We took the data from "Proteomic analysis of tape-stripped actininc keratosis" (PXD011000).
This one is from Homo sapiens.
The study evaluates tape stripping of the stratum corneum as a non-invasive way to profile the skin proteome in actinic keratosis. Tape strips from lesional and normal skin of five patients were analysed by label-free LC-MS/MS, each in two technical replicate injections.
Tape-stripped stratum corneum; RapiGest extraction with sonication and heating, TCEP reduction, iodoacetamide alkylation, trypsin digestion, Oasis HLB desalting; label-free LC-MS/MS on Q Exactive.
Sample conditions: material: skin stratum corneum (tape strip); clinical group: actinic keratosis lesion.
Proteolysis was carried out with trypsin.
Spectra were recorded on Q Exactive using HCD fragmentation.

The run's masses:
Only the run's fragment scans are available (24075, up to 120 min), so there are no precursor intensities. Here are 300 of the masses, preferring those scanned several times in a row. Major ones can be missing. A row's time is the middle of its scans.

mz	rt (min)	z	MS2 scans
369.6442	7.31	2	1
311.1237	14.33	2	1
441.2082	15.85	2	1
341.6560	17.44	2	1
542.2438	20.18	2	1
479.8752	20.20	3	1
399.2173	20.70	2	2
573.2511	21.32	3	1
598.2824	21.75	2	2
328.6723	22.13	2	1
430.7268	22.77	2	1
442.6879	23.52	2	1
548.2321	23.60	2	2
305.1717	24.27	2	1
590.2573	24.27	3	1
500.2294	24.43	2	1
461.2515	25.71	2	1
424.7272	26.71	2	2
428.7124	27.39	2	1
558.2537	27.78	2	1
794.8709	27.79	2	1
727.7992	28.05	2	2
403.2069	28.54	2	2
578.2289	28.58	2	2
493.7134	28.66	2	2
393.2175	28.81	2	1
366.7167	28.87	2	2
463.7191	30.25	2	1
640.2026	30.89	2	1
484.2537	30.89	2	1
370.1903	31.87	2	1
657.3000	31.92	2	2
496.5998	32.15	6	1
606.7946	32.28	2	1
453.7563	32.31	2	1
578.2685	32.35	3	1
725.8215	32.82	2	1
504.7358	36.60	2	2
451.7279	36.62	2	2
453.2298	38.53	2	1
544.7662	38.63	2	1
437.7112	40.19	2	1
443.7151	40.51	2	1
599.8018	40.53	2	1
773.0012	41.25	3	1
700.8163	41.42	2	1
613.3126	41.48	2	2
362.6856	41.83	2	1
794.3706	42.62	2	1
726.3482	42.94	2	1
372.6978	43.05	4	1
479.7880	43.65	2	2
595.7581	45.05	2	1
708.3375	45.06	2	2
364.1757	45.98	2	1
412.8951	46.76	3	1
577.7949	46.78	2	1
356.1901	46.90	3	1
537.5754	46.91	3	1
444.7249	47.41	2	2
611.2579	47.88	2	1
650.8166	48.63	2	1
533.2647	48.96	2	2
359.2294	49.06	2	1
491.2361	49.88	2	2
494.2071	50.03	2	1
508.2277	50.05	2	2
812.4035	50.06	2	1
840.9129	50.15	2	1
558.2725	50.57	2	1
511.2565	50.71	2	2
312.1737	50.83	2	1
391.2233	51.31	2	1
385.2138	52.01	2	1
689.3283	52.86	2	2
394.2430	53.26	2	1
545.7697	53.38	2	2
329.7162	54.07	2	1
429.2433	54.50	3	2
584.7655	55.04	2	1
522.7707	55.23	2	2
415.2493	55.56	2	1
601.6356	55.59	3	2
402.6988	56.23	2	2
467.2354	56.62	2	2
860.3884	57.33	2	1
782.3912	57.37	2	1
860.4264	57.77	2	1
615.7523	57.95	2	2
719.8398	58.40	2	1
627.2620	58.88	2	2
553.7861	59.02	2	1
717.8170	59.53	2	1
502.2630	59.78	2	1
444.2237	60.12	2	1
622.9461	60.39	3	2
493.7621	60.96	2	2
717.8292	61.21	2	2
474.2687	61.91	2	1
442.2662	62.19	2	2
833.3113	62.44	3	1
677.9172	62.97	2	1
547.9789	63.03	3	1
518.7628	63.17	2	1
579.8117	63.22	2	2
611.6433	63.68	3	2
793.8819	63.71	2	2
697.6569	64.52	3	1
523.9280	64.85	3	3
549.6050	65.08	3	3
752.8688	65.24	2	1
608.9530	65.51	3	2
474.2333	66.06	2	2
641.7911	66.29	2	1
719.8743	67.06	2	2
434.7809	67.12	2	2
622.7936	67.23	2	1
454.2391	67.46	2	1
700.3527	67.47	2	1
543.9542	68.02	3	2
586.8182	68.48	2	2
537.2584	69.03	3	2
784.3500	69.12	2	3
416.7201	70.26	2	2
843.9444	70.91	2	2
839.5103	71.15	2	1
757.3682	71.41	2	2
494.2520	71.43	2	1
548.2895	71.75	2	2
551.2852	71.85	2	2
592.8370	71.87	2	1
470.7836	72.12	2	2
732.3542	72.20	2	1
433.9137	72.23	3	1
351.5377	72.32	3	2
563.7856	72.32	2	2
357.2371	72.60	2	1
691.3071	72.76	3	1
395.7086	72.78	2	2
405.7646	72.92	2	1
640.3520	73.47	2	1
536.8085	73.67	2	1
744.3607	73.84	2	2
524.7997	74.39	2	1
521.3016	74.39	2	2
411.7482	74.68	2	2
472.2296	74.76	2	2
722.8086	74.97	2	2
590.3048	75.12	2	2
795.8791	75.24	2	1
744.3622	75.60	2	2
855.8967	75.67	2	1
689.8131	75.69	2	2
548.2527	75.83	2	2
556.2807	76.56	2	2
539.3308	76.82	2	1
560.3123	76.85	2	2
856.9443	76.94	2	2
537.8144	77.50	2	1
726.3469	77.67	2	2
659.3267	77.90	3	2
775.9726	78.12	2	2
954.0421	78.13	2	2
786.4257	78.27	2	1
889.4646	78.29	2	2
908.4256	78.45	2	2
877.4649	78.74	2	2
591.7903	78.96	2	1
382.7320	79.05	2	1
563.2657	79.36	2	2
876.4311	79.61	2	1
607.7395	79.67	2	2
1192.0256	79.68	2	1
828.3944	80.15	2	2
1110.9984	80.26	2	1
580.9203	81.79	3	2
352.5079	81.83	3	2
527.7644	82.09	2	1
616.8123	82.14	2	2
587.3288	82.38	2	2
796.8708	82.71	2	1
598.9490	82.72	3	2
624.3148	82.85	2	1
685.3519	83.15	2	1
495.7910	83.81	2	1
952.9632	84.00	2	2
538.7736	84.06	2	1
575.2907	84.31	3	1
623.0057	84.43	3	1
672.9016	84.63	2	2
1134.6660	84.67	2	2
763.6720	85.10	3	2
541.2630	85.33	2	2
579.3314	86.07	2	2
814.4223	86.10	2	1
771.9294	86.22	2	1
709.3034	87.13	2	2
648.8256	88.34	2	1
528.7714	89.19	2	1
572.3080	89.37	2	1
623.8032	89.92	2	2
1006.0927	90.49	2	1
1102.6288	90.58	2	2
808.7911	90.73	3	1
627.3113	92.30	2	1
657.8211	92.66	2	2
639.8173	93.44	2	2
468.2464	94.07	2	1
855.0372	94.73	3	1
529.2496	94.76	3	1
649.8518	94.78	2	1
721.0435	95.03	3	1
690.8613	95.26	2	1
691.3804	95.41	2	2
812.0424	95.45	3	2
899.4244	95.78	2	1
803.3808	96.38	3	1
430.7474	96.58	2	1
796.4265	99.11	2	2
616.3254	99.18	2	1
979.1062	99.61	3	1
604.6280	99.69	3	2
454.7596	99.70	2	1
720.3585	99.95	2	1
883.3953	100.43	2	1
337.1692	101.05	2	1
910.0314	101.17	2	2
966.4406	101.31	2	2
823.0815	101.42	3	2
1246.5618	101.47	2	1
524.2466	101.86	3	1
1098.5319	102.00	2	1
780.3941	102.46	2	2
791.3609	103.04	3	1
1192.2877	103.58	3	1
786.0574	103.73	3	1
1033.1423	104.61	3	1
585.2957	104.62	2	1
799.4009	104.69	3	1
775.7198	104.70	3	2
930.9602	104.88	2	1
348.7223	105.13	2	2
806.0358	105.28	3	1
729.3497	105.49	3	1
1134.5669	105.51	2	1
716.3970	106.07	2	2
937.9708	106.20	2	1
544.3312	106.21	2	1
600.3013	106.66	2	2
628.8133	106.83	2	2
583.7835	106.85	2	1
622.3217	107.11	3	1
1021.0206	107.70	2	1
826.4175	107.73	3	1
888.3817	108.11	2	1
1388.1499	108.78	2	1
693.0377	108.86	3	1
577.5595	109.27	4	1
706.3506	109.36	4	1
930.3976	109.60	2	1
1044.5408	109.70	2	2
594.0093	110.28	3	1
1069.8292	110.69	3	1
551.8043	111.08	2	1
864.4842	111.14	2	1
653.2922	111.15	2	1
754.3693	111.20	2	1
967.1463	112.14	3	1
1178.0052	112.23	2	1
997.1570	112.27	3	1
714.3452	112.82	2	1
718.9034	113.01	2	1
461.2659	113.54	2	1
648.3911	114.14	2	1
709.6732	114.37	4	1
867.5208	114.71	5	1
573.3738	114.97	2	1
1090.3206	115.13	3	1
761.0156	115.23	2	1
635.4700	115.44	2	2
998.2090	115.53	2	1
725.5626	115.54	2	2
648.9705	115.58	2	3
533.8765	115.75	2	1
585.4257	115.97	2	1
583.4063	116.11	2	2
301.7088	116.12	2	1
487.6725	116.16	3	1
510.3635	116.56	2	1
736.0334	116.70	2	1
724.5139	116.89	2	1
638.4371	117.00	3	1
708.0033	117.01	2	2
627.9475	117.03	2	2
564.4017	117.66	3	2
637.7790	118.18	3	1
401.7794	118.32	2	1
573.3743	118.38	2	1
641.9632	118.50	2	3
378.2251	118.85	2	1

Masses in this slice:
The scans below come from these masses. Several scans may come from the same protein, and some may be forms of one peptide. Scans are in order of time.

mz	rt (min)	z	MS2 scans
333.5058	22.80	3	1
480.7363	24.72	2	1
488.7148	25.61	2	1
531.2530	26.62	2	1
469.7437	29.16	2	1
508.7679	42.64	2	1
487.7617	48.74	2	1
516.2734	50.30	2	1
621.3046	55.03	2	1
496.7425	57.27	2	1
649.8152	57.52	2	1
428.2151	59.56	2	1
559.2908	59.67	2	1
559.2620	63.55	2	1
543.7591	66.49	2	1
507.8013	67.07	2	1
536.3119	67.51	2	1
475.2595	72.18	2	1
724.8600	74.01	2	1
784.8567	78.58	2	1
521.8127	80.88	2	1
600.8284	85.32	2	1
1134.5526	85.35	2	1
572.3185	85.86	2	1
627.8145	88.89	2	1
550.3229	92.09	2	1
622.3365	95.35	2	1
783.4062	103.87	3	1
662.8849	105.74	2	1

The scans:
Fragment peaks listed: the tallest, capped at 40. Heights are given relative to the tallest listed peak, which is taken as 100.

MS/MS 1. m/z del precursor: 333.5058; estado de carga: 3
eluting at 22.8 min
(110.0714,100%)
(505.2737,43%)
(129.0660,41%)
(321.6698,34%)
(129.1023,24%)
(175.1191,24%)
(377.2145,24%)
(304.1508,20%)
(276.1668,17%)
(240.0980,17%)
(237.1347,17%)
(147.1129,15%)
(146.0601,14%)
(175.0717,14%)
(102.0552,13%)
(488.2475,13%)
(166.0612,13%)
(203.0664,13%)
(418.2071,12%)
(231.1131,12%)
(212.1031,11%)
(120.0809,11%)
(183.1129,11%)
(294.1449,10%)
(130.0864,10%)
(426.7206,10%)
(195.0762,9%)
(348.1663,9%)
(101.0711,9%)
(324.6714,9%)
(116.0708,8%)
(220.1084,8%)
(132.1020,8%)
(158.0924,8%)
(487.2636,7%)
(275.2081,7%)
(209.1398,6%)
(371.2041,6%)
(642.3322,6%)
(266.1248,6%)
Marked peaks: {"y1 +R": 175.1191, "y2 +T": 276.1668, "y3 +T": 377.2145, "y4 +Q": 505.2737, "y5 +H": 642.3322, "y5 2+": 321.6698, "y6 2+ +V": 371.2041, "y1-NH3": 158.0924, "y4-H2O": 487.2636, "y4-NH3": 488.2475, "y7-NH3 2+": 426.7206, "b2-H2O": 240.0980, "a1": 102.0552, "VH-CO internal": 209.1398, "VH internal": 237.1347, "HQ internal": 266.1248, "Q immonium": 101.0711, "H immonium": 110.0714}
Possible sequences:
1. EQVHQTTR (99%)

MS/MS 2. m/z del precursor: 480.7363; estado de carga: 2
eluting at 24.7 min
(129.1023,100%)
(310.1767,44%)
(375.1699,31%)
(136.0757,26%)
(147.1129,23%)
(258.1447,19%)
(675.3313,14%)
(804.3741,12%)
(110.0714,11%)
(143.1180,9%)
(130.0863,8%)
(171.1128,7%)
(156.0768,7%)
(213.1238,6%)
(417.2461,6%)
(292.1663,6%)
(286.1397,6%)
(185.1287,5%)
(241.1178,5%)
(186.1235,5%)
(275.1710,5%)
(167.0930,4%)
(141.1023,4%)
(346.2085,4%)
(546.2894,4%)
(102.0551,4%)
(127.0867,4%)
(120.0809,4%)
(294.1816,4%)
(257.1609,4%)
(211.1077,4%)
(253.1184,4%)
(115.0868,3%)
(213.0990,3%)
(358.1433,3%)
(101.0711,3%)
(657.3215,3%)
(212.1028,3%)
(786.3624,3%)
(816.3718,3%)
Marked peaks: {"y1 +K": 147.1129, "y2 +Q": 275.1710, "y3 +A": 346.2085, "y4 +A": 417.2461, "y5 +E": 546.2894, "y6 +E": 675.3313, "y7 +E": 804.3741, "b2 +[+57.0215]-VE": 286.1397, "y1-NH3": 130.0863, "y2-H2O": 257.1609, "y6-H2O": 657.3215, "y7-H2O": 786.3624, "a1": 129.1023, "a2": 258.1447, "Q immonium": 101.0711, "E immonium": 102.0551}
Possible sequences:
1. [+57.0215]-VEEEAAQK (85%)
2. something else (15%)

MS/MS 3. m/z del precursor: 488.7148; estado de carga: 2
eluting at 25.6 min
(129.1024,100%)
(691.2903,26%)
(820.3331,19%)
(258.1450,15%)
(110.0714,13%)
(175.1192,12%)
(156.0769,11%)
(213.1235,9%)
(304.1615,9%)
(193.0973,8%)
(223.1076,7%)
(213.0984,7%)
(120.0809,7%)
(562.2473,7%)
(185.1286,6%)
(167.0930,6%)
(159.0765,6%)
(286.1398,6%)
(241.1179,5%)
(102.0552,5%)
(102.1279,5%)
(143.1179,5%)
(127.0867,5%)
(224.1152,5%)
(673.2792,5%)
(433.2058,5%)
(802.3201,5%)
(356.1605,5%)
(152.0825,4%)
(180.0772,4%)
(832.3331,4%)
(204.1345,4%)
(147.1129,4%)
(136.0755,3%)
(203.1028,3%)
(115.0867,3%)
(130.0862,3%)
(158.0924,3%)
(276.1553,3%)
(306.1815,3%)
Marked peaks: {"y1 +R": 175.1192, "y2 +E": 304.1615, "y3 +E": 433.2058, "y4 +E": 562.2473, "y5 +E": 691.2903, "y6 +E": 820.3331, "b2 +[+57.0215]-VE": 286.1398, "y1-NH3": 158.0924, "a1": 129.1024, "a2": 258.1450, "E immonium": 102.0552}
Possible sequences:
1. [+57.0215]-VEEEEER (85%)
2. something else (15%)

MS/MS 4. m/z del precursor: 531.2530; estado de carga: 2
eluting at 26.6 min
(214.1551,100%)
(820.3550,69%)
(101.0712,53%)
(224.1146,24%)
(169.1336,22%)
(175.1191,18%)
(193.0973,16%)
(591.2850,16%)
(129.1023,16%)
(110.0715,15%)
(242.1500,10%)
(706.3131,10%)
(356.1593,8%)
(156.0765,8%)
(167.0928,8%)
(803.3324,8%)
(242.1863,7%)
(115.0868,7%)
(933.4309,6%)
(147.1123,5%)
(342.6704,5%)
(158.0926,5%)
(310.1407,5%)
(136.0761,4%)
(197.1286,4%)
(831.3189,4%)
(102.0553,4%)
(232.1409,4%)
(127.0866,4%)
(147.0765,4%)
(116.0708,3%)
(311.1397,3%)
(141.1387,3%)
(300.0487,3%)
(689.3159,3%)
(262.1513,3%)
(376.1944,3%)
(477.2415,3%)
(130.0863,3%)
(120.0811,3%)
Marked peaks: {"y1 +R": 175.1191, "y2 +S": 262.1513, "y3 +N": 376.1944, "y4 +T": 477.2415, "y5 +N": 591.2850, "y6 +D": 706.3131, "y7 +N": 820.3550, "y8 +I": 933.4309, "b2 +[+57.0215]-AI": 242.1500, "y1-NH3": 158.0926, "y7-NH3": 803.3324, "a1": 101.0712, "a2": 214.1551}
Possible sequences:
1. [+57.0215]-AINDNTNSR (85%)
2. something else (15%)

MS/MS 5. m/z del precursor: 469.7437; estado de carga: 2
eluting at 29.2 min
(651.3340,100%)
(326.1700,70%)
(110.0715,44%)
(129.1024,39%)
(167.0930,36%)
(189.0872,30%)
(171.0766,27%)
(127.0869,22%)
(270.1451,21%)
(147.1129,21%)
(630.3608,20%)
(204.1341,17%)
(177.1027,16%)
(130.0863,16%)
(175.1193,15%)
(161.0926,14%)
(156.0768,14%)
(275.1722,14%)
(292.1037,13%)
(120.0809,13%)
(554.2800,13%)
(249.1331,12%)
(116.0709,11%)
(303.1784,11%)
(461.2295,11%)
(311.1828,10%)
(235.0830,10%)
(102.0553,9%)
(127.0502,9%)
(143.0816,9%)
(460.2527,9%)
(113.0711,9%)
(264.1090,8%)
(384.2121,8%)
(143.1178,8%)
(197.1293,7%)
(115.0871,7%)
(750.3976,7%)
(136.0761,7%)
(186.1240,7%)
Marked peaks: {"y1 +R": 175.1193, "y3 +AG": 303.1784, "y4 2+ +H[+57.0215]": 249.1331, "y5 +G": 554.2800, "y6 +P": 651.3340, "y6 2+": 326.1700, "y7 +V": 750.3976, "b2 +ST": 189.0872, "b2-H2O": 171.0766, "b3-H2O": 270.1451, "a2": 161.0926, "precursor-NH3 2+": 461.2295, "VP internal": 197.1293, "H immonium": 110.0715}
Possible sequences:
1. STVPGH[+57.0215]AGR (90%)

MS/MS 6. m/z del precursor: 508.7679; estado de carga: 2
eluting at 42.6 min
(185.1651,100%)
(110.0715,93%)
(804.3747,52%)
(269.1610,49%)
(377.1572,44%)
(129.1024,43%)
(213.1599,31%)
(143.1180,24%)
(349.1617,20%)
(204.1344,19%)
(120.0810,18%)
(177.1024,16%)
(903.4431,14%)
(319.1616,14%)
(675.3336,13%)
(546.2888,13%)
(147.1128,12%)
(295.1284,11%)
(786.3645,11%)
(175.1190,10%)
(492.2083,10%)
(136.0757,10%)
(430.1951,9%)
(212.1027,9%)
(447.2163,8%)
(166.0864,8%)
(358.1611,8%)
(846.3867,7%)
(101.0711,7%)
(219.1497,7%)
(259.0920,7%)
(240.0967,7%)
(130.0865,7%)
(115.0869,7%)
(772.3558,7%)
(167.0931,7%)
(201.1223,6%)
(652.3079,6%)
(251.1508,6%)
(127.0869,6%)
Marked peaks: {"y1 +K": 147.1128, "y2 +G": 204.1344, "y3 +D": 319.1616, "y4 +Q": 447.2163, "y5 +V": 546.2888, "y6 +E": 675.3336, "y7 +E": 804.3747, "y8 +V": 903.4431, "b2 +IV": 213.1599, "y1-H2O": 129.1024, "y1-NH3": 130.0865, "y4-NH3": 430.1951, "y7-H2O": 786.3645, "a2": 185.1651, "VEE internal": 358.1611, "Q immonium": 101.0711}
Possible sequences:
1. IVEEVQDGK (99%)

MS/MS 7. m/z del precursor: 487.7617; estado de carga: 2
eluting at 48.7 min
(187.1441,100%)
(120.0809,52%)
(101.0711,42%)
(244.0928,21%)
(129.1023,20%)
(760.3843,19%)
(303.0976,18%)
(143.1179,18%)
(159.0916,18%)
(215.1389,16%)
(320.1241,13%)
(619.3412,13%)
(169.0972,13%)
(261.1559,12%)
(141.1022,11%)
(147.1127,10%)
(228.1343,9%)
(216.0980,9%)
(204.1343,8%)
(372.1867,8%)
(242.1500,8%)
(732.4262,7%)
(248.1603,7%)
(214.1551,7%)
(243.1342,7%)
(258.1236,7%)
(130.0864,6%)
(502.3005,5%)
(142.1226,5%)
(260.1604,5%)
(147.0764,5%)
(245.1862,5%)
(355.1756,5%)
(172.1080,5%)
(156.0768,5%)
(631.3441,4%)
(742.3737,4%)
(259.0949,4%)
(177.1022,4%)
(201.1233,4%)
Marked peaks: {"y1 +K": 147.1127, "y2 +N": 261.1559, "y4 +LQ": 502.3005, "y5 +E": 631.3441, "y6 +E": 760.3843, "b2 +TI": 215.1389, "y1-H2O": 129.1023, "y1-NH3": 130.0864, "y3-NH3": 372.1867, "y6-H2O": 742.3737, "a2": 187.1441, "Q immonium": 101.0711}
Possible sequences:
1. TIEELQNK (99%)

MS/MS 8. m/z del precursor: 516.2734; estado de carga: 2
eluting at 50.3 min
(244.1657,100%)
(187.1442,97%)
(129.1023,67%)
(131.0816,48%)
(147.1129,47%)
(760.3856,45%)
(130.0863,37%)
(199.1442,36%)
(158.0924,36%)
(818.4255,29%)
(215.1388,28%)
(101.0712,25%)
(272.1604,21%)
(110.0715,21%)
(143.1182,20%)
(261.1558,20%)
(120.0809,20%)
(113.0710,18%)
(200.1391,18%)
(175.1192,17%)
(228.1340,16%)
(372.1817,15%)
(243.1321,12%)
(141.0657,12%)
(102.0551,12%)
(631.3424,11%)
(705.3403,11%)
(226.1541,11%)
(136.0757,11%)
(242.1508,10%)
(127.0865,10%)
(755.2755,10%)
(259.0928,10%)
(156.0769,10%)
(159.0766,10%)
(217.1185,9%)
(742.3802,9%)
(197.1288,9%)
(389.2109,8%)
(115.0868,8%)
Relative to scan 7, the neutral mass is about 57.02 Da heavier. Shared peaks include scan 7's y1, y2, y5 and y6. Moved by the same mass: scan 7's b2 to 272.1604.
Marked peaks: {"y1 +K": 147.1129, "y2 +N": 261.1558, "y3 +Q": 389.2109, "y5 +EL": 631.3424, "y6 +E": 760.3856, "b1 +[+57.0215]-T": 159.0766, "b2 +I": 272.1604, "y1-H2O": 129.1023, "y1-NH3": 130.0863, "y6-H2O": 742.3802, "a1": 131.0816, "a2": 244.1657, "Q immonium": 101.0712, "E immonium": 102.0551}
Possible sequences:
1. [+57.0215]-TIEELQNK (80%)
2. something else (20%)

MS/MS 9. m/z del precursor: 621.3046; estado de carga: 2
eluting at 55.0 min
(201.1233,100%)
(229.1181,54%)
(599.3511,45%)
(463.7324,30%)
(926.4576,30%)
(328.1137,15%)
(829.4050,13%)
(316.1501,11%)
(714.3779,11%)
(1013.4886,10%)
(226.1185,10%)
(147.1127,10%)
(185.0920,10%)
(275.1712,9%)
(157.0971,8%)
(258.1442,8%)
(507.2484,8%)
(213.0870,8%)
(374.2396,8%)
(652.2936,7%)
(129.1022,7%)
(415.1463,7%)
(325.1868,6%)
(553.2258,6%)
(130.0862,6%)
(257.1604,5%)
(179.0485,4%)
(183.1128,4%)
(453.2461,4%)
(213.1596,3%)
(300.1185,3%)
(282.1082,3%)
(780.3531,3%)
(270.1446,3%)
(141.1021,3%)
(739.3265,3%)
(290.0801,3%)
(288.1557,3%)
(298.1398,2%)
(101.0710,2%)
Marked peaks: {"y1 +K": 147.1127, "y2 +Q": 275.1712, "y3 +V": 374.2396, "y5 +PQ": 599.3511, "y6 +D": 714.3779, "y7 +D": 829.4050, "y8 +P": 926.4576, "y8 2+": 463.7324, "y9 +S": 1013.4886, "y9 2+": 507.2484, "b2 +DL": 229.1181, "b3 +S": 316.1501, "y1-H2O": 129.1022, "y1-NH3": 130.0862, "y2-H2O": 257.1604, "y2-NH3": 258.1442, "b3-H2O": 298.1398, "a2": 201.1233, "a3": 288.1557, "SP-CO internal": 157.0971, "SP internal": 185.0920, "PD internal": 213.0870, "PQ internal": 226.1185, "SPD-H2O internal": 282.1082, "SPD internal": 300.1185, "PQV internal": 325.1868, "PDD internal": 328.1137, "SPDD internal": 415.1463, "PQVQ internal": 453.2461, "PDDPQ internal": 553.2258, "PDDPQV internal": 652.2936, "Q immonium": 101.0710}
Possible sequences:
1. DLSPDDPQVQK (99%)

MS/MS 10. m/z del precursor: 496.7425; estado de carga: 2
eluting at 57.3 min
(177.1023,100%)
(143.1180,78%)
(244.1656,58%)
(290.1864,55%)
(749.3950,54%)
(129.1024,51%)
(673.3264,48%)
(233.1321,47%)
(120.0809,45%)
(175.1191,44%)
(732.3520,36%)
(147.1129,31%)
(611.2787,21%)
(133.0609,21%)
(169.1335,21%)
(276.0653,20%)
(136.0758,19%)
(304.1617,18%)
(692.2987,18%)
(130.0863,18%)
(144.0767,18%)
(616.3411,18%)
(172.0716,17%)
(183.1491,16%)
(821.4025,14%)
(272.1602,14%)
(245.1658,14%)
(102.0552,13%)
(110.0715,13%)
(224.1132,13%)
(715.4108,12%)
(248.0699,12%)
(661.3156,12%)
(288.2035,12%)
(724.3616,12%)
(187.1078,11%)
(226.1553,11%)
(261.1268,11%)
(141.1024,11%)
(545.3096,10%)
Marked peaks: {"y1 +R": 175.1191, "y2 +L": 288.2035, "y5 +EDE": 661.3156, "y6 +A": 732.3520, "b2 +M[+15.9949]L": 261.1268, "a2": 233.1321, "E immonium": 102.0552}
Possible sequences:
1. M[+15.9949]LAEDELR (55%)
2. something else (45%)

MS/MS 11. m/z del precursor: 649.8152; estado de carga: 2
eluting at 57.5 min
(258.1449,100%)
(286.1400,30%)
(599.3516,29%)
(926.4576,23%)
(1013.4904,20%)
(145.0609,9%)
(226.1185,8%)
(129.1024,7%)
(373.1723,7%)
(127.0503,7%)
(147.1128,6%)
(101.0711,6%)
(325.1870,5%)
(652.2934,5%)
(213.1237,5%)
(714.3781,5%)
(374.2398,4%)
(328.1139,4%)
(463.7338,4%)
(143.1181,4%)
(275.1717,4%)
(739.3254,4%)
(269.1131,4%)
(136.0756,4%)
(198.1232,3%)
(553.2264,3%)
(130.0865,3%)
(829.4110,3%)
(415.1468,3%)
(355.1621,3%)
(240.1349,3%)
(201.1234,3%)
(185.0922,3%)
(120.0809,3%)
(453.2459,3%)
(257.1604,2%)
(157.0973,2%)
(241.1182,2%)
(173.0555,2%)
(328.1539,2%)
Compared with scan 9, this peptide measures about 57.02 Da heavier. The peaks in common include scan 9's y2, y3, y5, y6, y7, y8, y8 2+ and y9. Shifted by that mass: that scan's b2 to 286.1400, b3 to 373.1723.
Marked peaks: {"y1 +K": 147.1128, "y2 +Q": 275.1717, "y3 +V": 374.2398, "y5 +PQ": 599.3516, "y6 +D": 714.3781, "y7 +D": 829.4110, "y8 +P": 926.4576, "y8 2+": 463.7338, "y9 +S": 1013.4904, "b1 +[+57.0215]-D": 173.0555, "b2 +L": 286.1400, "b3 +S": 373.1723, "y1-H2O": 129.1024, "y1-NH3": 130.0865, "y2-H2O": 257.1604, "b3-H2O": 355.1621, "a1": 145.0609, "a2": 258.1449, "SP-CO internal": 157.0973, "SP internal": 185.0922, "PQ-CO internal": 198.1232, "LS internal": 201.1234, "PQ internal": 226.1185, "PQV internal": 325.1870, "PDD internal": 328.1139, "SPDD internal": 415.1468, "PQVQ internal": 453.2459, "PDDPQ internal": 553.2264, "PDDPQV internal": 652.2934, "Q immonium": 101.0711}
Possible sequences:
1. [+57.0215]-DLSPDDPQVQK (80%)
2. D[+57.0215]LSPDDPQVQK (5%)
Positional isomers that this scan does not fully resolve.

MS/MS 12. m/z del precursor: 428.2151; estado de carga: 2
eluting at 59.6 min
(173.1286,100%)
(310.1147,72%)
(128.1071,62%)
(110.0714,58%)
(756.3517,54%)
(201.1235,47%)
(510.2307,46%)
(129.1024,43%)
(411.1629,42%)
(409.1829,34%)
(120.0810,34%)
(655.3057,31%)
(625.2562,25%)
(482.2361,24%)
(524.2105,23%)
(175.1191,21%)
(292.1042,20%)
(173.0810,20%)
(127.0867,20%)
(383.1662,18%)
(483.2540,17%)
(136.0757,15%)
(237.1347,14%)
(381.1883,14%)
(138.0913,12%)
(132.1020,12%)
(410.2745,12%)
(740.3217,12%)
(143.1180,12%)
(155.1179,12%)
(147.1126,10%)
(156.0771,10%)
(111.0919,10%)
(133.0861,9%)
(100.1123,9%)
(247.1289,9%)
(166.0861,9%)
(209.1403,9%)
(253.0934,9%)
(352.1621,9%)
Marked peaks: {"y1 +L": 132.1020, "y2 +D": 247.1289, "y4 +HV": 483.2540, "y6 +GD": 655.3057, "y7 +T": 756.3517, "b2 +VT": 201.1235, "b5 +GDH": 510.2307, "a2": 173.1286, "a5": 482.2361, "GDH internal": 310.1147, "DHV internal": 352.1621, "GDHV internal": 409.1829, "TGDH internal": 411.1629, "H immonium": 110.0714}
Possible sequences:
1. VTGDHVDL (99%)

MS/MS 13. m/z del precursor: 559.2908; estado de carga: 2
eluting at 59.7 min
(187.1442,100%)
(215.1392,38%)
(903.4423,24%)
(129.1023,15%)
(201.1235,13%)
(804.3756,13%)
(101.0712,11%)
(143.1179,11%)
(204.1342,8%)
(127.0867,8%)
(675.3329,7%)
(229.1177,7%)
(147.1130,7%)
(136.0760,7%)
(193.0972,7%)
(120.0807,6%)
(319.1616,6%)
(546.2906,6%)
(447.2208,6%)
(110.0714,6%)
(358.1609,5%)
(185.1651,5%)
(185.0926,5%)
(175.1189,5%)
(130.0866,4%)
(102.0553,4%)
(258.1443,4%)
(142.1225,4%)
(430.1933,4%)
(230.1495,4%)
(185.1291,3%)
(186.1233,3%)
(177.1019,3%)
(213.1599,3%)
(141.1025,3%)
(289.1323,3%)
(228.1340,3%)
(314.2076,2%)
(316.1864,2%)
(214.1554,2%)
Compared with scan 6, this peptide measures about 101.05 Da heavier. Shared peaks include that scan's y1, y2, y3, y4, y5, y6, y7 and y8. Shifted by that mass: that scan's b2 to 314.2076 (b3 here).
Marked peaks: {"y1 +K": 147.1130, "y2 +G": 204.1342, "y3 +D": 319.1616, "y4 +Q": 447.2208, "y5 +V": 546.2906, "y6 +E": 675.3329, "y7 +E": 804.3756, "y8 +V": 903.4423, "b2 +TI": 215.1392, "b3 +V": 314.2076, "y1-H2O": 129.1023, "y1-NH3": 130.0866, "y2-H2O": 186.1233, "y4-NH3": 430.1933, "a2": 187.1442, "IV-CO internal": 185.1651, "VE-CO internal": 201.1235, "IV internal": 213.1599, "VQ internal": 228.1340, "VE internal": 229.1177, "VEE internal": 358.1609, "Q immonium": 101.0712, "E immonium": 102.0553}
Possible sequences:
1. TIVEEVQDGK (99%)

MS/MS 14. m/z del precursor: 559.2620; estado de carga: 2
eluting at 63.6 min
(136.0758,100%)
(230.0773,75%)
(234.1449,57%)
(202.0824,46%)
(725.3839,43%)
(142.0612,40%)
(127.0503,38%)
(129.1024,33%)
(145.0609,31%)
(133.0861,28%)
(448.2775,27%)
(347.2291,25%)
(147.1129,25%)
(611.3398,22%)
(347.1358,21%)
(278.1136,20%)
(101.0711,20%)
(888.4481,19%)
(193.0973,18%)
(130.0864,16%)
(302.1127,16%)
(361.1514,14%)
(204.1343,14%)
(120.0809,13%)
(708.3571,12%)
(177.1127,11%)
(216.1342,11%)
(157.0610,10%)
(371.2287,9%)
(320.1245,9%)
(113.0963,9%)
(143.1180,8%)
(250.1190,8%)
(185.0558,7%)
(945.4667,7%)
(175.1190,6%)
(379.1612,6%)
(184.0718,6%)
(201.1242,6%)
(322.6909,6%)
Marked peaks: {"y1 +K": 147.1129, "y2 +S": 234.1449, "y3 +L": 347.2291, "y4 +T": 448.2775, "y5 +Y": 611.3398, "y6 +N": 725.3839, "y7 +Y": 888.4481, "y8 +G": 945.4667, "b2 +[+57.0215]-DG": 230.0773, "y1-H2O": 129.1024, "y1-NH3": 130.0864, "y2-H2O": 216.1342, "y6-NH3": 708.3571, "a1": 145.0609, "a2": 202.0824, "LS internal": 201.1242, "YN-CO internal": 250.1190, "YN internal": 278.1136, "NYT-H2O internal": 361.1514, "NYT internal": 379.1612, "Y immonium": 136.0758}
Possible sequences:
1. [+57.0215]-DGYNYTLSK (85%)
2. something else (15%)

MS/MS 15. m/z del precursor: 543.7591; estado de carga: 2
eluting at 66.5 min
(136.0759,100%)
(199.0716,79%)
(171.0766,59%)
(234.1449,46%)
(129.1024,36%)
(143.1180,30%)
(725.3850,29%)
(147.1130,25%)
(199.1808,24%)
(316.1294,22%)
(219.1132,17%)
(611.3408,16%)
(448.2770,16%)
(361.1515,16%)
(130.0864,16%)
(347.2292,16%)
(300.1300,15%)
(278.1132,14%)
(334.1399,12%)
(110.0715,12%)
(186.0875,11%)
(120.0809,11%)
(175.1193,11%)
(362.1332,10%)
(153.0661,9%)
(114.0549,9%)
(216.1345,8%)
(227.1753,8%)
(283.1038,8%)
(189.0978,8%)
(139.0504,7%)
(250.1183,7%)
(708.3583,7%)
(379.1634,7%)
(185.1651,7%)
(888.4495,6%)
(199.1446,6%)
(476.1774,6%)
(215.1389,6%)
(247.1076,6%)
Compared with scan 14, this peptide measures about 31.01 Da lighter. Recurring here: that scan's y1, y2, y3, y4, y5, y6 and y7. Shifted by that mass: that scan's b2 to 199.0716.
Marked peaks: {"y1 +K": 147.1130, "y2 +S": 234.1449, "y3 +L": 347.2292, "y4 +T": 448.2770, "y5 +Y": 611.3408, "y6 +N": 725.3850, "y7 +Y": 888.4495, "b2 +[+26.0157]-DG": 199.0716, "b3 +Y": 362.1332, "b4 +N": 476.1774, "y1-H2O": 129.1024, "y1-NH3": 130.0864, "y2-H2O": 216.1345, "y6-NH3": 708.3583, "a1": 114.0549, "a2": 171.0766, "a3": 334.1399, "TL internal": 215.1389, "YN-CO internal": 250.1183, "YN internal": 278.1132, "NYT-H2O internal": 361.1515, "NYT internal": 379.1634, "Y immonium": 136.0759}
Possible sequences:
1. [+26.0157]-DGYNYTLSK (90%)

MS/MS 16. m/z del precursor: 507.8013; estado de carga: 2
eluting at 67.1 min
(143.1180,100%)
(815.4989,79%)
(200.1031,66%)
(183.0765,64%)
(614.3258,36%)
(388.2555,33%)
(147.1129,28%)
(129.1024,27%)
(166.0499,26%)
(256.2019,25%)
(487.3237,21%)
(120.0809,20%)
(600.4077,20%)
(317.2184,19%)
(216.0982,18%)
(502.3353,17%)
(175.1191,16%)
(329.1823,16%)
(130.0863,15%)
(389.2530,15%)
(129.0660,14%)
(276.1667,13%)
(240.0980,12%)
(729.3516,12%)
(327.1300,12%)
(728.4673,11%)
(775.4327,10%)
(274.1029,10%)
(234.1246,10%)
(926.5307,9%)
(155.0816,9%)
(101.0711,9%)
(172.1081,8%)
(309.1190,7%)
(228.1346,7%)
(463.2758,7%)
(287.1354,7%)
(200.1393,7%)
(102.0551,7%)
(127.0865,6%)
Marked peaks: {"y1 +K": 147.1129, "y3 +GI": 317.2184, "y4 +A": 388.2555, "y5 +V": 487.3237, "y6 +L": 600.4077, "y7 +Q": 728.4673, "y8 +S": 815.4989, "b2 +AQ": 200.1031, "b3 +S": 287.1354, "y1-H2O": 129.1024, "y1-NH3": 130.0863, "y9-NH3": 926.5307, "y9-H2O 2+": 463.2758, "b2-NH3": 183.0765, "a2": 172.1081, "AG internal": 129.0660, "QS internal": 216.0982, "VAG internal": 228.1346, "SQL internal": 329.1823, "Q immonium": 101.0711}
Possible sequences:
1. AQSQLVAGIK (99%)

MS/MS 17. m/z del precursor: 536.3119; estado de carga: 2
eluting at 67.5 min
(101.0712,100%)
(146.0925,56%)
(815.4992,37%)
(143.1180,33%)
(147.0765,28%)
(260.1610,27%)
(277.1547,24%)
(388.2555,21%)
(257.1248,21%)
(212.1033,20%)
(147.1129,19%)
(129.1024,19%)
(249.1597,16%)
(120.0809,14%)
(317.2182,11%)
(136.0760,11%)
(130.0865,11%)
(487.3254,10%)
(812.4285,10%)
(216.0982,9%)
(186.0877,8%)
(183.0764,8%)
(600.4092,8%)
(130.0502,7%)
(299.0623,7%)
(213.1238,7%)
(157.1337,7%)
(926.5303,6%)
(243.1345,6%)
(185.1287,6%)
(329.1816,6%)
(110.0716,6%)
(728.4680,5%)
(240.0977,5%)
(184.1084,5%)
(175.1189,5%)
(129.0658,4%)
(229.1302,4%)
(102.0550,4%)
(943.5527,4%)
Compared with scan 16, this peptide measures about 57.02 Da heavier. The peaks in common include scan 16's y1, y3, y4, y5, y6, y7 and y8. Shifted by that mass: scan 16's b2 to 257.1248.
Marked peaks: {"y1 +K": 147.1129, "y3 +GI": 317.2182, "y4 +A": 388.2555, "y5 +V": 487.3254, "y6 +L": 600.4092, "y7 +Q": 728.4680, "y8 +S": 815.4992, "y9 +Q": 943.5527, "b1 +[+57.0215]-A": 129.0658, "b2 +Q": 257.1248, "b8": 812.4285, "y1-H2O": 129.1024, "y1-NH3": 130.0865, "y9-NH3": 926.5303, "b2-NH3": 240.0977, "a1": 101.0712, "a2": 229.1302, "QS internal": 216.0982, "SQL internal": 329.1816}
Possible sequences:
1. [+57.0215]-AQSQLVAGIK (80%)
2. something else (20%)

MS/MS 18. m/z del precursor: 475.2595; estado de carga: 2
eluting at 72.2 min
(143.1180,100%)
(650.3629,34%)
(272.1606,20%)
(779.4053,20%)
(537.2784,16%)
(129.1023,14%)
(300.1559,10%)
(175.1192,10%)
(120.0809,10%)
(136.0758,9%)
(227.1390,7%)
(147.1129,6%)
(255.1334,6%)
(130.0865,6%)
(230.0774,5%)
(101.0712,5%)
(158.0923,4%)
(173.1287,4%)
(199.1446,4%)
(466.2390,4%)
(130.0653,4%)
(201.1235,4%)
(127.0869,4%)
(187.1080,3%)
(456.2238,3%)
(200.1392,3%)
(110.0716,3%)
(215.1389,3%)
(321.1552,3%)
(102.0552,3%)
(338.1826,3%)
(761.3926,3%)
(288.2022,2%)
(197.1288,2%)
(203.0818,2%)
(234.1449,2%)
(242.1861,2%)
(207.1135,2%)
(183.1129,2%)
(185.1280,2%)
Marked peaks: {"y1 +R": 175.1192, "y2 +Y": 338.1826, "y3 +Q": 466.2390, "y4 +A": 537.2784, "y5 +L": 650.3629, "y6 +E": 779.4053, "b2 +[+57.0215]-LE": 300.1559, "y1-NH3": 158.0923, "y2-NH3": 321.1552, "y6-H2O": 761.3926, "a1": 143.1180, "a2": 272.1606, "LA internal": 185.1280, "Q immonium": 101.0712, "E immonium": 102.0552, "Y immonium": 136.0758}
Possible sequences:
1. [+57.0215]-LELAQYR (85%)
2. something else (15%)

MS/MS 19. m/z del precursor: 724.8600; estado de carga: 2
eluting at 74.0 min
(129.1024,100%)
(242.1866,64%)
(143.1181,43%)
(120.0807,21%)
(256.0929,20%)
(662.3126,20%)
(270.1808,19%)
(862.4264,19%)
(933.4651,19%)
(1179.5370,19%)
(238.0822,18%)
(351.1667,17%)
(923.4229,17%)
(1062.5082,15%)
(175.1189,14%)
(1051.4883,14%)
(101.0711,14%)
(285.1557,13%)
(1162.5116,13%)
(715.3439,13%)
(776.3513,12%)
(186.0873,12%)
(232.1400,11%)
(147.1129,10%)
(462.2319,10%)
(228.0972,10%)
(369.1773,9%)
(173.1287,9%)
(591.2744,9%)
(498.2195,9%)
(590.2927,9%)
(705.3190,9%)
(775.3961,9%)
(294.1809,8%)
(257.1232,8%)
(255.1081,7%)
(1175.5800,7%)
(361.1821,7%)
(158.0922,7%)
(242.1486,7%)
Marked peaks: {"y1 +R": 175.1189, "y5": 590.2927, "y6 +D": 705.3190, "y7 +A": 776.3513, "y8 +F": 923.4229, "y9 +Q": 1051.4883, "y10 +Q": 1179.5370, "b2 +[+57.0215]-VL": 270.1808, "y1-NH3": 158.0922, "y10-NH3": 1162.5116, "a1": 129.1024, "a2": 242.1866, "LQ internal": 242.1486, "QQ internal": 257.1232, "Q immonium": 101.0711, "F immonium": 120.0807}
Possible sequences:
1. [+57.0215]-VLQQFADNDVSR (60%)
2. something else (40%)

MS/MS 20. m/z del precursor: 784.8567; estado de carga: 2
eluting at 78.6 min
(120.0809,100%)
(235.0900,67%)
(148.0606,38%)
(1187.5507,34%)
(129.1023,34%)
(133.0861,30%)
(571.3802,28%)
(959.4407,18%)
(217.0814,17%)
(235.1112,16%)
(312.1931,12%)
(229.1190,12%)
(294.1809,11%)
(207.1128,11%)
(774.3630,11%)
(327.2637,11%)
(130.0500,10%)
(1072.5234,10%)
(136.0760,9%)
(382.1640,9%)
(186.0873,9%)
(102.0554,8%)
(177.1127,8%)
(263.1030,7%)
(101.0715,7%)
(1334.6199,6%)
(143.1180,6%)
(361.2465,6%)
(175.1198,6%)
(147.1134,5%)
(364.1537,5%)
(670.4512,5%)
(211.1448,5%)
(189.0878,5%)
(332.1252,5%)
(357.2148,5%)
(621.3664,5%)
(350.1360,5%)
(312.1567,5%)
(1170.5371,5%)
Marked peaks: {"y1 +E": 148.0606, "y2 +S": 235.0900, "y3 +F": 382.1640, "b3 +KLD": 357.2148, "b7": 774.3630, "b9 +GQ": 959.4407, "b10 +L": 1072.5234, "b11 +D": 1187.5507, "b12 +F": 1334.6199, "y1-H2O": 130.0500, "y2-H2O": 217.0814, "y3-H2O": 364.1537, "b11-NH3": 1170.5371, "GQ internal": 186.0873, "LD internal": 229.1190, "DF internal": 263.1030, "DFS-H2O internal": 332.1252, "DFS internal": 350.1360, "Q immonium": 101.0715, "E immonium": 102.0554, "F immonium": 120.0809}
Possible sequences:
1. KLDTNSDGQLDFSE (99%)

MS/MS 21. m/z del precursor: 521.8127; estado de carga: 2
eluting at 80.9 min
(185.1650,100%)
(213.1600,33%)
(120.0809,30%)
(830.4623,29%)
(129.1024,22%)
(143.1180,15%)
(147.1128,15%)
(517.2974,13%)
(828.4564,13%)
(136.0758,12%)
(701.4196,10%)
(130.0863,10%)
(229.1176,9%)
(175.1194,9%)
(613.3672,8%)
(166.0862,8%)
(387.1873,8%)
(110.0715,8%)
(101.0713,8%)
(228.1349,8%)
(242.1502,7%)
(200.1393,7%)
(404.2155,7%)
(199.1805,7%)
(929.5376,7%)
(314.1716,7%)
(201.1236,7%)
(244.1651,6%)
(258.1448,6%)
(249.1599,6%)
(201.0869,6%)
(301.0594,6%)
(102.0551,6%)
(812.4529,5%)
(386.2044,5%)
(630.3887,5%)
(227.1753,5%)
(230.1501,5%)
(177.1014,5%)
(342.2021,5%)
Marked peaks: {"y1 +K": 147.1128, "y3 +QE": 404.2155, "y4 +L": 517.2974, "y5 +I": 630.3887, "y6 +A": 701.4196, "y7 +E": 830.4623, "y8 +V": 929.5376, "b2 +IV": 213.1600, "b3 +E": 342.2021, "y1-H2O": 129.1024, "y1-NH3": 130.0863, "y2-H2O": 258.1448, "y3-H2O": 386.2044, "y3-NH3": 387.1873, "y7-H2O": 812.4529, "a2": 185.1650, "IL-CO internal": 199.1805, "EA internal": 201.0869, "VE-CO internal": 201.1236, "IL internal": 227.1753, "VE internal": 229.1176, "LQ internal": 242.1502, "EAI internal": 314.1716, "Q immonium": 101.0713, "E immonium": 102.0551}
Possible sequences:
1. IVEAILQEK (99%)

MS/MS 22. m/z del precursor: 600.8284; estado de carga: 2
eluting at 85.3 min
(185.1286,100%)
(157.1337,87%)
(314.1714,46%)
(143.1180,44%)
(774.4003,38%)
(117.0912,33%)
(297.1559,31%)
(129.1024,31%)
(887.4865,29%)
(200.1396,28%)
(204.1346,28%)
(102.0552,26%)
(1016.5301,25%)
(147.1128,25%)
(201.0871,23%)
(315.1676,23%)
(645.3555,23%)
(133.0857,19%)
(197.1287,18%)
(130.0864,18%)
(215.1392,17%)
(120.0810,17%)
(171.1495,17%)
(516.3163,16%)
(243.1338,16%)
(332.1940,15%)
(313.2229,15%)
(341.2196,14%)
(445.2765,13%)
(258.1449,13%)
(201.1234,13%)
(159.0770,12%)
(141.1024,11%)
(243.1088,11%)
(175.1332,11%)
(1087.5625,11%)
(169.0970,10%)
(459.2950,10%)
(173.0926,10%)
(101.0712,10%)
Marked peaks: none made
Possible sequences: unidentified

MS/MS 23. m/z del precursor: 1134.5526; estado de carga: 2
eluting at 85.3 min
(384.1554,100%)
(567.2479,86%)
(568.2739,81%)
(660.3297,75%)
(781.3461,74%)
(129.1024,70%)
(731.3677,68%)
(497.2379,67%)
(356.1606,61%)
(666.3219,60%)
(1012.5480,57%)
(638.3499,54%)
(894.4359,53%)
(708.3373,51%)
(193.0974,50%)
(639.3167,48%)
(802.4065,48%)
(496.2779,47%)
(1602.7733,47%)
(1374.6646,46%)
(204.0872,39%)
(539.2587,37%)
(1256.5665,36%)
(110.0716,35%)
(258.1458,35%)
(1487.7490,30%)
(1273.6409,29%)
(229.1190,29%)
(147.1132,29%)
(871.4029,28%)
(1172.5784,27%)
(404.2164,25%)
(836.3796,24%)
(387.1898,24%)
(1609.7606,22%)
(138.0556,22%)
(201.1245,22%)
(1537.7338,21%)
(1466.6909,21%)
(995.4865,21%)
Marked peaks: {"y1 +K": 147.1132, "y3 +QE": 404.2164, "y6 +GAQ": 660.3297, "y7 +A": 731.3677, "y8 +A": 802.4065, "y10 +PL": 1012.5480, "y11 +C[+57.0215]": 1172.5784, "y12 +T": 1273.6409, "y13 +T": 1374.6646, "y14 +L": 1487.7490, "y15 +D": 1602.7733, "b2 +VT": 201.1245, "b3 +G": 258.1458, "b5 +DH[+57.0215]": 567.2479, "b6 +V": 666.3219, "b7 +D": 781.3461, "b8 +L": 894.4359, "b9 +T": 995.4865, "b11 +TC[+57.0215]": 1256.5665, "b13 +PL": 1466.6909, "b14 +A": 1537.7338, "y1-H2O": 129.1024, "y3-NH3": 387.1898, "a5": 539.2587, "DL internal": 229.1190, "H immonium": 110.0716}
Possible sequences:
1. VTGDH[+57.0215]VDLTTC[+57.0215]PLAAGAQQEK (45%)
2. [+57.0215]-VTGDHVDLTTC[+57.0215]PLAAGAQQEK (25%)
3. something else (30%)
Positional isomers that this scan does not fully resolve.

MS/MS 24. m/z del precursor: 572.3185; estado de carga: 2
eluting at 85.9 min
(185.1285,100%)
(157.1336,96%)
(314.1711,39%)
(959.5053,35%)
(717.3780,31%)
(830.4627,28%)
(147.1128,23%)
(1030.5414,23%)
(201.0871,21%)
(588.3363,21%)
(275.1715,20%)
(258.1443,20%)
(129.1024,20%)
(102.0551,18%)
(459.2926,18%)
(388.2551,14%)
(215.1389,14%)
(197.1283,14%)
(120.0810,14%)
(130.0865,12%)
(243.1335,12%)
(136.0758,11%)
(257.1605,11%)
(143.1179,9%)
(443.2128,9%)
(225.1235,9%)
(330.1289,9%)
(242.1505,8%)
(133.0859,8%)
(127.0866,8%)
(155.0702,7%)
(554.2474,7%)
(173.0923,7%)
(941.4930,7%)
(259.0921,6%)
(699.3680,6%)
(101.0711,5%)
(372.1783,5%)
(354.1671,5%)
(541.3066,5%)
Marked peaks: {"y1 +K": 147.1128, "y2 +Q": 275.1715, "y3 +L": 388.2551, "y4 +A": 459.2926, "y5 +E": 588.3363, "y6 +E": 717.3780, "y7 +L": 830.4627, "y8 +E": 959.5053, "y9 +A": 1030.5414, "b2 +LA": 185.1285, "b3 +E": 314.1711, "y1-H2O": 129.1024, "y1-NH3": 130.0865, "y2-H2O": 257.1605, "y2-NH3": 258.1443, "y6-H2O": 699.3680, "y8-H2O": 941.4930, "a2": 157.1336, "AE-CO internal": 173.0923, "AE internal": 201.0871, "EL-CO internal": 215.1389, "EL-H2O internal": 225.1235, "LQ internal": 242.1505, "EL internal": 243.1335, "EE internal": 259.0921, "EEA internal": 330.1289, "ELE-H2O internal": 354.1671, "ELE internal": 372.1783, "AELE internal": 443.2128, "Q immonium": 101.0711, "E immonium": 102.0551}
Possible sequences:
1. LAELEEALQK (99%)

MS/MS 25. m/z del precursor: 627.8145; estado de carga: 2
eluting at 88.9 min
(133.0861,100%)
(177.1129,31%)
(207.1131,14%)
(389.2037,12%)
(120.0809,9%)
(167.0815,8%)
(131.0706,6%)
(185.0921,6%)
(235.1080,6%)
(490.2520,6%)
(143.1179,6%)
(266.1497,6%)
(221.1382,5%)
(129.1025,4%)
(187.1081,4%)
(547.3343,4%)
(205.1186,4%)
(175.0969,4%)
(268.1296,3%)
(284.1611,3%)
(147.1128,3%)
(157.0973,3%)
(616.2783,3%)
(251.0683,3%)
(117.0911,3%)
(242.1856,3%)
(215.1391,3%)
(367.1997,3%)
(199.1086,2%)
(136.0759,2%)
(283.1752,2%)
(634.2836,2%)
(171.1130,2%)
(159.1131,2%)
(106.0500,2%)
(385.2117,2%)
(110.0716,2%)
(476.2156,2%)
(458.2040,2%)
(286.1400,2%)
Marked peaks: {"y1 +S": 106.0500, "y2 +V": 205.1186, "y4 +PS": 389.2037, "y5 +T": 490.2520, "b2 +SF": 235.1080, "y2-H2O": 187.1081, "b5-H2O": 476.2156, "b7-H2O": 634.2836, "a2": 207.1131, "PSV-H2O internal": 266.1497, "TPS-H2O internal": 268.1296, "PSV internal": 284.1611, "TPS internal": 286.1400, "TPSV internal": 385.2117, "F immonium": 120.0809}
Possible sequences:
1. SFSTASAITPSVS (85%)
2. something else (15%)

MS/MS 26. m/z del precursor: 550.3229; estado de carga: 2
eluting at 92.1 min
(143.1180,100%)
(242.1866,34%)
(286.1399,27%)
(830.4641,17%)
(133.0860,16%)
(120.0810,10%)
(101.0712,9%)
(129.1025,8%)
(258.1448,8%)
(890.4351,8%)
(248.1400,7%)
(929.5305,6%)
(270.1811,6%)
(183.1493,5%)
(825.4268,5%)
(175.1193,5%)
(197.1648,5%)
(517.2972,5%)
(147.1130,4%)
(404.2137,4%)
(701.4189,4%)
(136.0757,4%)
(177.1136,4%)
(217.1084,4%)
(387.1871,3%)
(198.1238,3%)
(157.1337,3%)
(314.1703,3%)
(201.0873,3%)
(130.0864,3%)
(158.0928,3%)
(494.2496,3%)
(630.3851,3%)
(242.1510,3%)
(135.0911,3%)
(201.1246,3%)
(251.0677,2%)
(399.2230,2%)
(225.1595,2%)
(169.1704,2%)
Against scan 21, this peptide measures about 57.02 Da heavier. The peaks in common include scan 21's y1, y3, y4, y5, y6, y7 and y8. Shifted by that mass: scan 21's b2 to 270.1811, b3 to 399.2230.
Marked peaks: {"y1 +K": 147.1130, "y3 +QE": 404.2137, "y4 +L": 517.2972, "y5 +I": 630.3851, "y6 +A": 701.4189, "y7 +E": 830.4641, "y8 +V": 929.5305, "b2 +[+57.0215]-IV": 270.1811, "b3 +E": 399.2230, "y1-H2O": 129.1025, "y1-NH3": 130.0864, "y2-H2O": 258.1448, "y3-NH3": 387.1871, "a1": 143.1180, "a2": 242.1866, "EA internal": 201.0873, "LQ internal": 242.1510, "EAI internal": 314.1703, "Q immonium": 101.0712}
Possible sequences:
1. [+57.0215]-IVEAILQEK (90%)

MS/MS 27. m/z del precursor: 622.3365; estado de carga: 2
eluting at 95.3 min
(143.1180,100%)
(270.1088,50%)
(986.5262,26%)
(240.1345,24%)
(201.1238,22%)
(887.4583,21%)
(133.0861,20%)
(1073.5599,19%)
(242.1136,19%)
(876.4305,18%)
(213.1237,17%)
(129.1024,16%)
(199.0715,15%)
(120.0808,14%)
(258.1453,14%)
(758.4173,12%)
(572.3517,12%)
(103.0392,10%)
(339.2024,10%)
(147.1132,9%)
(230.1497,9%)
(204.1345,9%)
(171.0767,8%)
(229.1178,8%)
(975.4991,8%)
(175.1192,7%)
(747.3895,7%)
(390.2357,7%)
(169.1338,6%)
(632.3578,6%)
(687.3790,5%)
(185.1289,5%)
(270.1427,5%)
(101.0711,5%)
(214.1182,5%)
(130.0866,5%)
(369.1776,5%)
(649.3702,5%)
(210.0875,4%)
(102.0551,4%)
Marked peaks: {"y1 +R": 175.1192, "y5": 572.3517, "y6 +D": 687.3790, "y7 +A": 758.4173, "y8 +E": 887.4583, "y9 +V": 986.5262, "y10 +S": 1073.5599, "b2 +[+57.0215]-LS": 258.1453, "b2-H2O": 240.1345, "b3-H2O": 339.2024, "a1": 143.1180, "a2": 230.1497, "VE-CO internal": 201.1238, "VE internal": 229.1178, "E immonium": 102.0551}
Possible sequences:
1. [+57.0215]-LSVEADINGLR (80%)
2. something else (20%)

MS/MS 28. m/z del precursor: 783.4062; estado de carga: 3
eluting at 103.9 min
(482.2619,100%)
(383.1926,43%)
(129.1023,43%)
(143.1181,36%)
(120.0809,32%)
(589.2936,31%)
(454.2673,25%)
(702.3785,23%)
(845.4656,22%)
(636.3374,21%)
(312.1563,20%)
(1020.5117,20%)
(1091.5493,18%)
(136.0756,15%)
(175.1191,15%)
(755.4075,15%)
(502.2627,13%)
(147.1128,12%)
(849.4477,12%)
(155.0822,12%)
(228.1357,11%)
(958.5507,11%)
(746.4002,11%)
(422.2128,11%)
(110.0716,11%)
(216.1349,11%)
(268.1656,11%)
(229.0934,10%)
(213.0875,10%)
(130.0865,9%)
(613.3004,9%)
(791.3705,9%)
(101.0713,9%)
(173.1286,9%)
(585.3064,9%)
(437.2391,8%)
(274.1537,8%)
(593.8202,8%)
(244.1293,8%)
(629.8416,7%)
Marked peaks: {"y1 +R": 175.1191, "y4 +PTE": 502.2627, "y5 +S": 589.2936, "y6 +I": 702.3785, "y7 +F": 849.4477, "y9 +GN": 1020.5117, "y10 +A": 1091.5493, "b2 +[+57.0215]-VA": 228.1357, "b4 +GH": 422.2128, "b7 +PNI": 746.4002, "b8 +V": 845.4656, "b9 +I": 958.5507, "b11 2+ +NN": 593.8202, "b11-NH3 2+": 585.3064, "a1": 129.1023, "NN internal": 229.0934, "H immonium": 110.0716, "F immonium": 120.0809}
Possible sequences:
1. [+57.0215]-VAGHPNIVINNAAGNFISPTER (40%)
2. VAGH[+57.0215]PNIVINNAAGNFISPTER (25%)
3. something else (35%)
Positional isomers that this scan does not fully resolve.

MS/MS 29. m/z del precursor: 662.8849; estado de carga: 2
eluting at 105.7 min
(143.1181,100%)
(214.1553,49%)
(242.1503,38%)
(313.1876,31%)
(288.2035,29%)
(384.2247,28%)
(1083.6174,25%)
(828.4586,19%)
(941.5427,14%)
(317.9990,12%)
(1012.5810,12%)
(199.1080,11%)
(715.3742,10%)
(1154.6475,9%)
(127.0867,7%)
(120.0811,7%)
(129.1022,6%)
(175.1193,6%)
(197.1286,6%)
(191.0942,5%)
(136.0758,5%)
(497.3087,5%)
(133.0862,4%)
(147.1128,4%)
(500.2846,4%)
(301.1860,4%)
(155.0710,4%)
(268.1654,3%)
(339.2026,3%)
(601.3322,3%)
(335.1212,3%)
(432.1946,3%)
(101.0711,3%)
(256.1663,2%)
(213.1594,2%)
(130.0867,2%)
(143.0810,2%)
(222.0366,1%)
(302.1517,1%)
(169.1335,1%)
Marked peaks: {"y1 +R": 175.1193, "y2 +L": 288.2035, "y4 +PD": 500.2846, "y5 +T": 601.3322, "y6 +N": 715.3742, "y7 +L": 828.4586, "y8 +I": 941.5427, "y9 +A": 1012.5810, "y10 +A": 1083.6174, "y11 +A": 1154.6475, "b2 +[+57.0215]-IA": 242.1503, "b3 +A": 313.1876, "b4 +A": 384.2247, "b5 +I": 497.3087, "a1": 143.1181, "a2": 214.1553, "AA internal": 143.0810, "TP internal": 199.1080, "AAI internal": 256.1663}
Possible sequences:
1. [+57.0215]-IAAAILNTPDLR (85%)
2. something else (15%)

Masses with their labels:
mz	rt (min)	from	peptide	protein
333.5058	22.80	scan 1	EQVHQTTR	KRT17 (or a close relative)
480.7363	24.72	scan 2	[+57.0215]-VEEEAAQK	MYH9
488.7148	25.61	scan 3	[+57.0215]-VEEEEER	MYH9 (or a close relative)
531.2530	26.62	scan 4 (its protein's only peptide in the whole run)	[+57.0215]-AINDNTNSR	TMED2 (rests on one peptide)
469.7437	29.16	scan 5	STVPGH[+57.0215]AGR	PNP
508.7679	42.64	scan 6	IVEEVQDGK	KRT17 (or a close relative)
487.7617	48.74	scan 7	TIEELQNK	KRT17 (or a close relative)
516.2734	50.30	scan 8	[+57.0215]-TIEELQNK (uncertain)	KRT17 (or a close relative), if the peptide is right
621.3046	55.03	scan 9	DLSPDDPQVQK	CST6
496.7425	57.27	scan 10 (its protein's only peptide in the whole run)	M[+15.9949]LAEDELR (uncertain)	ARF1 (or a close relative), if the peptide is right (rests on one peptide)
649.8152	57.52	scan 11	[+57.0215]-DLSPDDPQVQK (site uncertain)	CST6
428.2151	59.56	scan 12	VTGDHVDL	CST6
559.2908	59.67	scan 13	TIVEEVQDGK	KRT17 (or a close relative)
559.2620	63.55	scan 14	[+57.0215]-DGYNYTLSK	S100A11
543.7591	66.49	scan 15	[+26.0157]-DGYNYTLSK	S100A11
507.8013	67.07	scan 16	AQSQLVAGIK	CST6
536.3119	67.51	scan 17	[+57.0215]-AQSQLVAGIK (uncertain)	CST6, if the peptide is right
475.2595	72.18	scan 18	[+57.0215]-LELAQYR	ATP5F1A
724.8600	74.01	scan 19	[+57.0215]-VLQQFADNDVSR (uncertain)	HSD17B4, if the peptide is right
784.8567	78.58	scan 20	KLDTNSDGQLDFSE	S100A11
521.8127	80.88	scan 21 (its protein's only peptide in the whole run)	IVEAILQEK	SDR16C5 (rests on one peptide)
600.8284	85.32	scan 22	unknown	-
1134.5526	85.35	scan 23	VTGDH[+57.0215]VDLTTC[+57.0215]PLAAGAQQEK (only a guess)	CST6, if the peptide is right
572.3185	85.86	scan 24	LAELEEALQK	KRT5 (or a close relative)
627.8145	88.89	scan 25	SFSTASAITPSVS	KRT5 (or a close relative)
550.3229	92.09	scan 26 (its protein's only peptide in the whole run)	[+57.0215]-IVEAILQEK	SDR16C5 (rests on one peptide)
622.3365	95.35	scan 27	[+57.0215]-LSVEADINGLR (uncertain)	KRT17 (or a close relative), if the peptide is right
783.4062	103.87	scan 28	[+57.0215]-VAGHPNIVINNAAGNFISPTER (only a guess)	DECR1, if the peptide is right
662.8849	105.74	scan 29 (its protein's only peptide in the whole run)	[+57.0215]-IAAAILNTPDLR	GOT2 (rests on one peptide)

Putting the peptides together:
- Scans 1, 6, 7 and 13: 4 peptides of Keratin, type I cytoskeletal 17 (KRT17, Q04695). These scans cover residues 137-144, 410-419 and 425-432 of its 432 residues. Scans 8 and 27 may belong here too.
- Scans 2 and 3: 2 peptides of Myosin-9 (MYH9, P35579). These scans cover residues 924-930 and 1092-1099 of its 1960 residues. 1 of the peptides could also come from a close relative.
- Scans 9, 11, 12 and 16: 3 peptides of Cystatin-M (CST6, Q15828). These scans cover residues 40-50, 77-86 and 103-110 of its 149 residues. Scans 17 and 23 may belong here too.
- Scans 14, 15 and 20: 2 peptides of Protein S100-A11 (S100A11, P31949). These scans cover residues 28-36 and 66-79 of its 105 residues.
- Scans 24 and 25: 2 peptides of Keratin, type II cytoskeletal 5 (KRT5, P13647). These scans cover residues 16-28 and 432-441 of its 590 residues.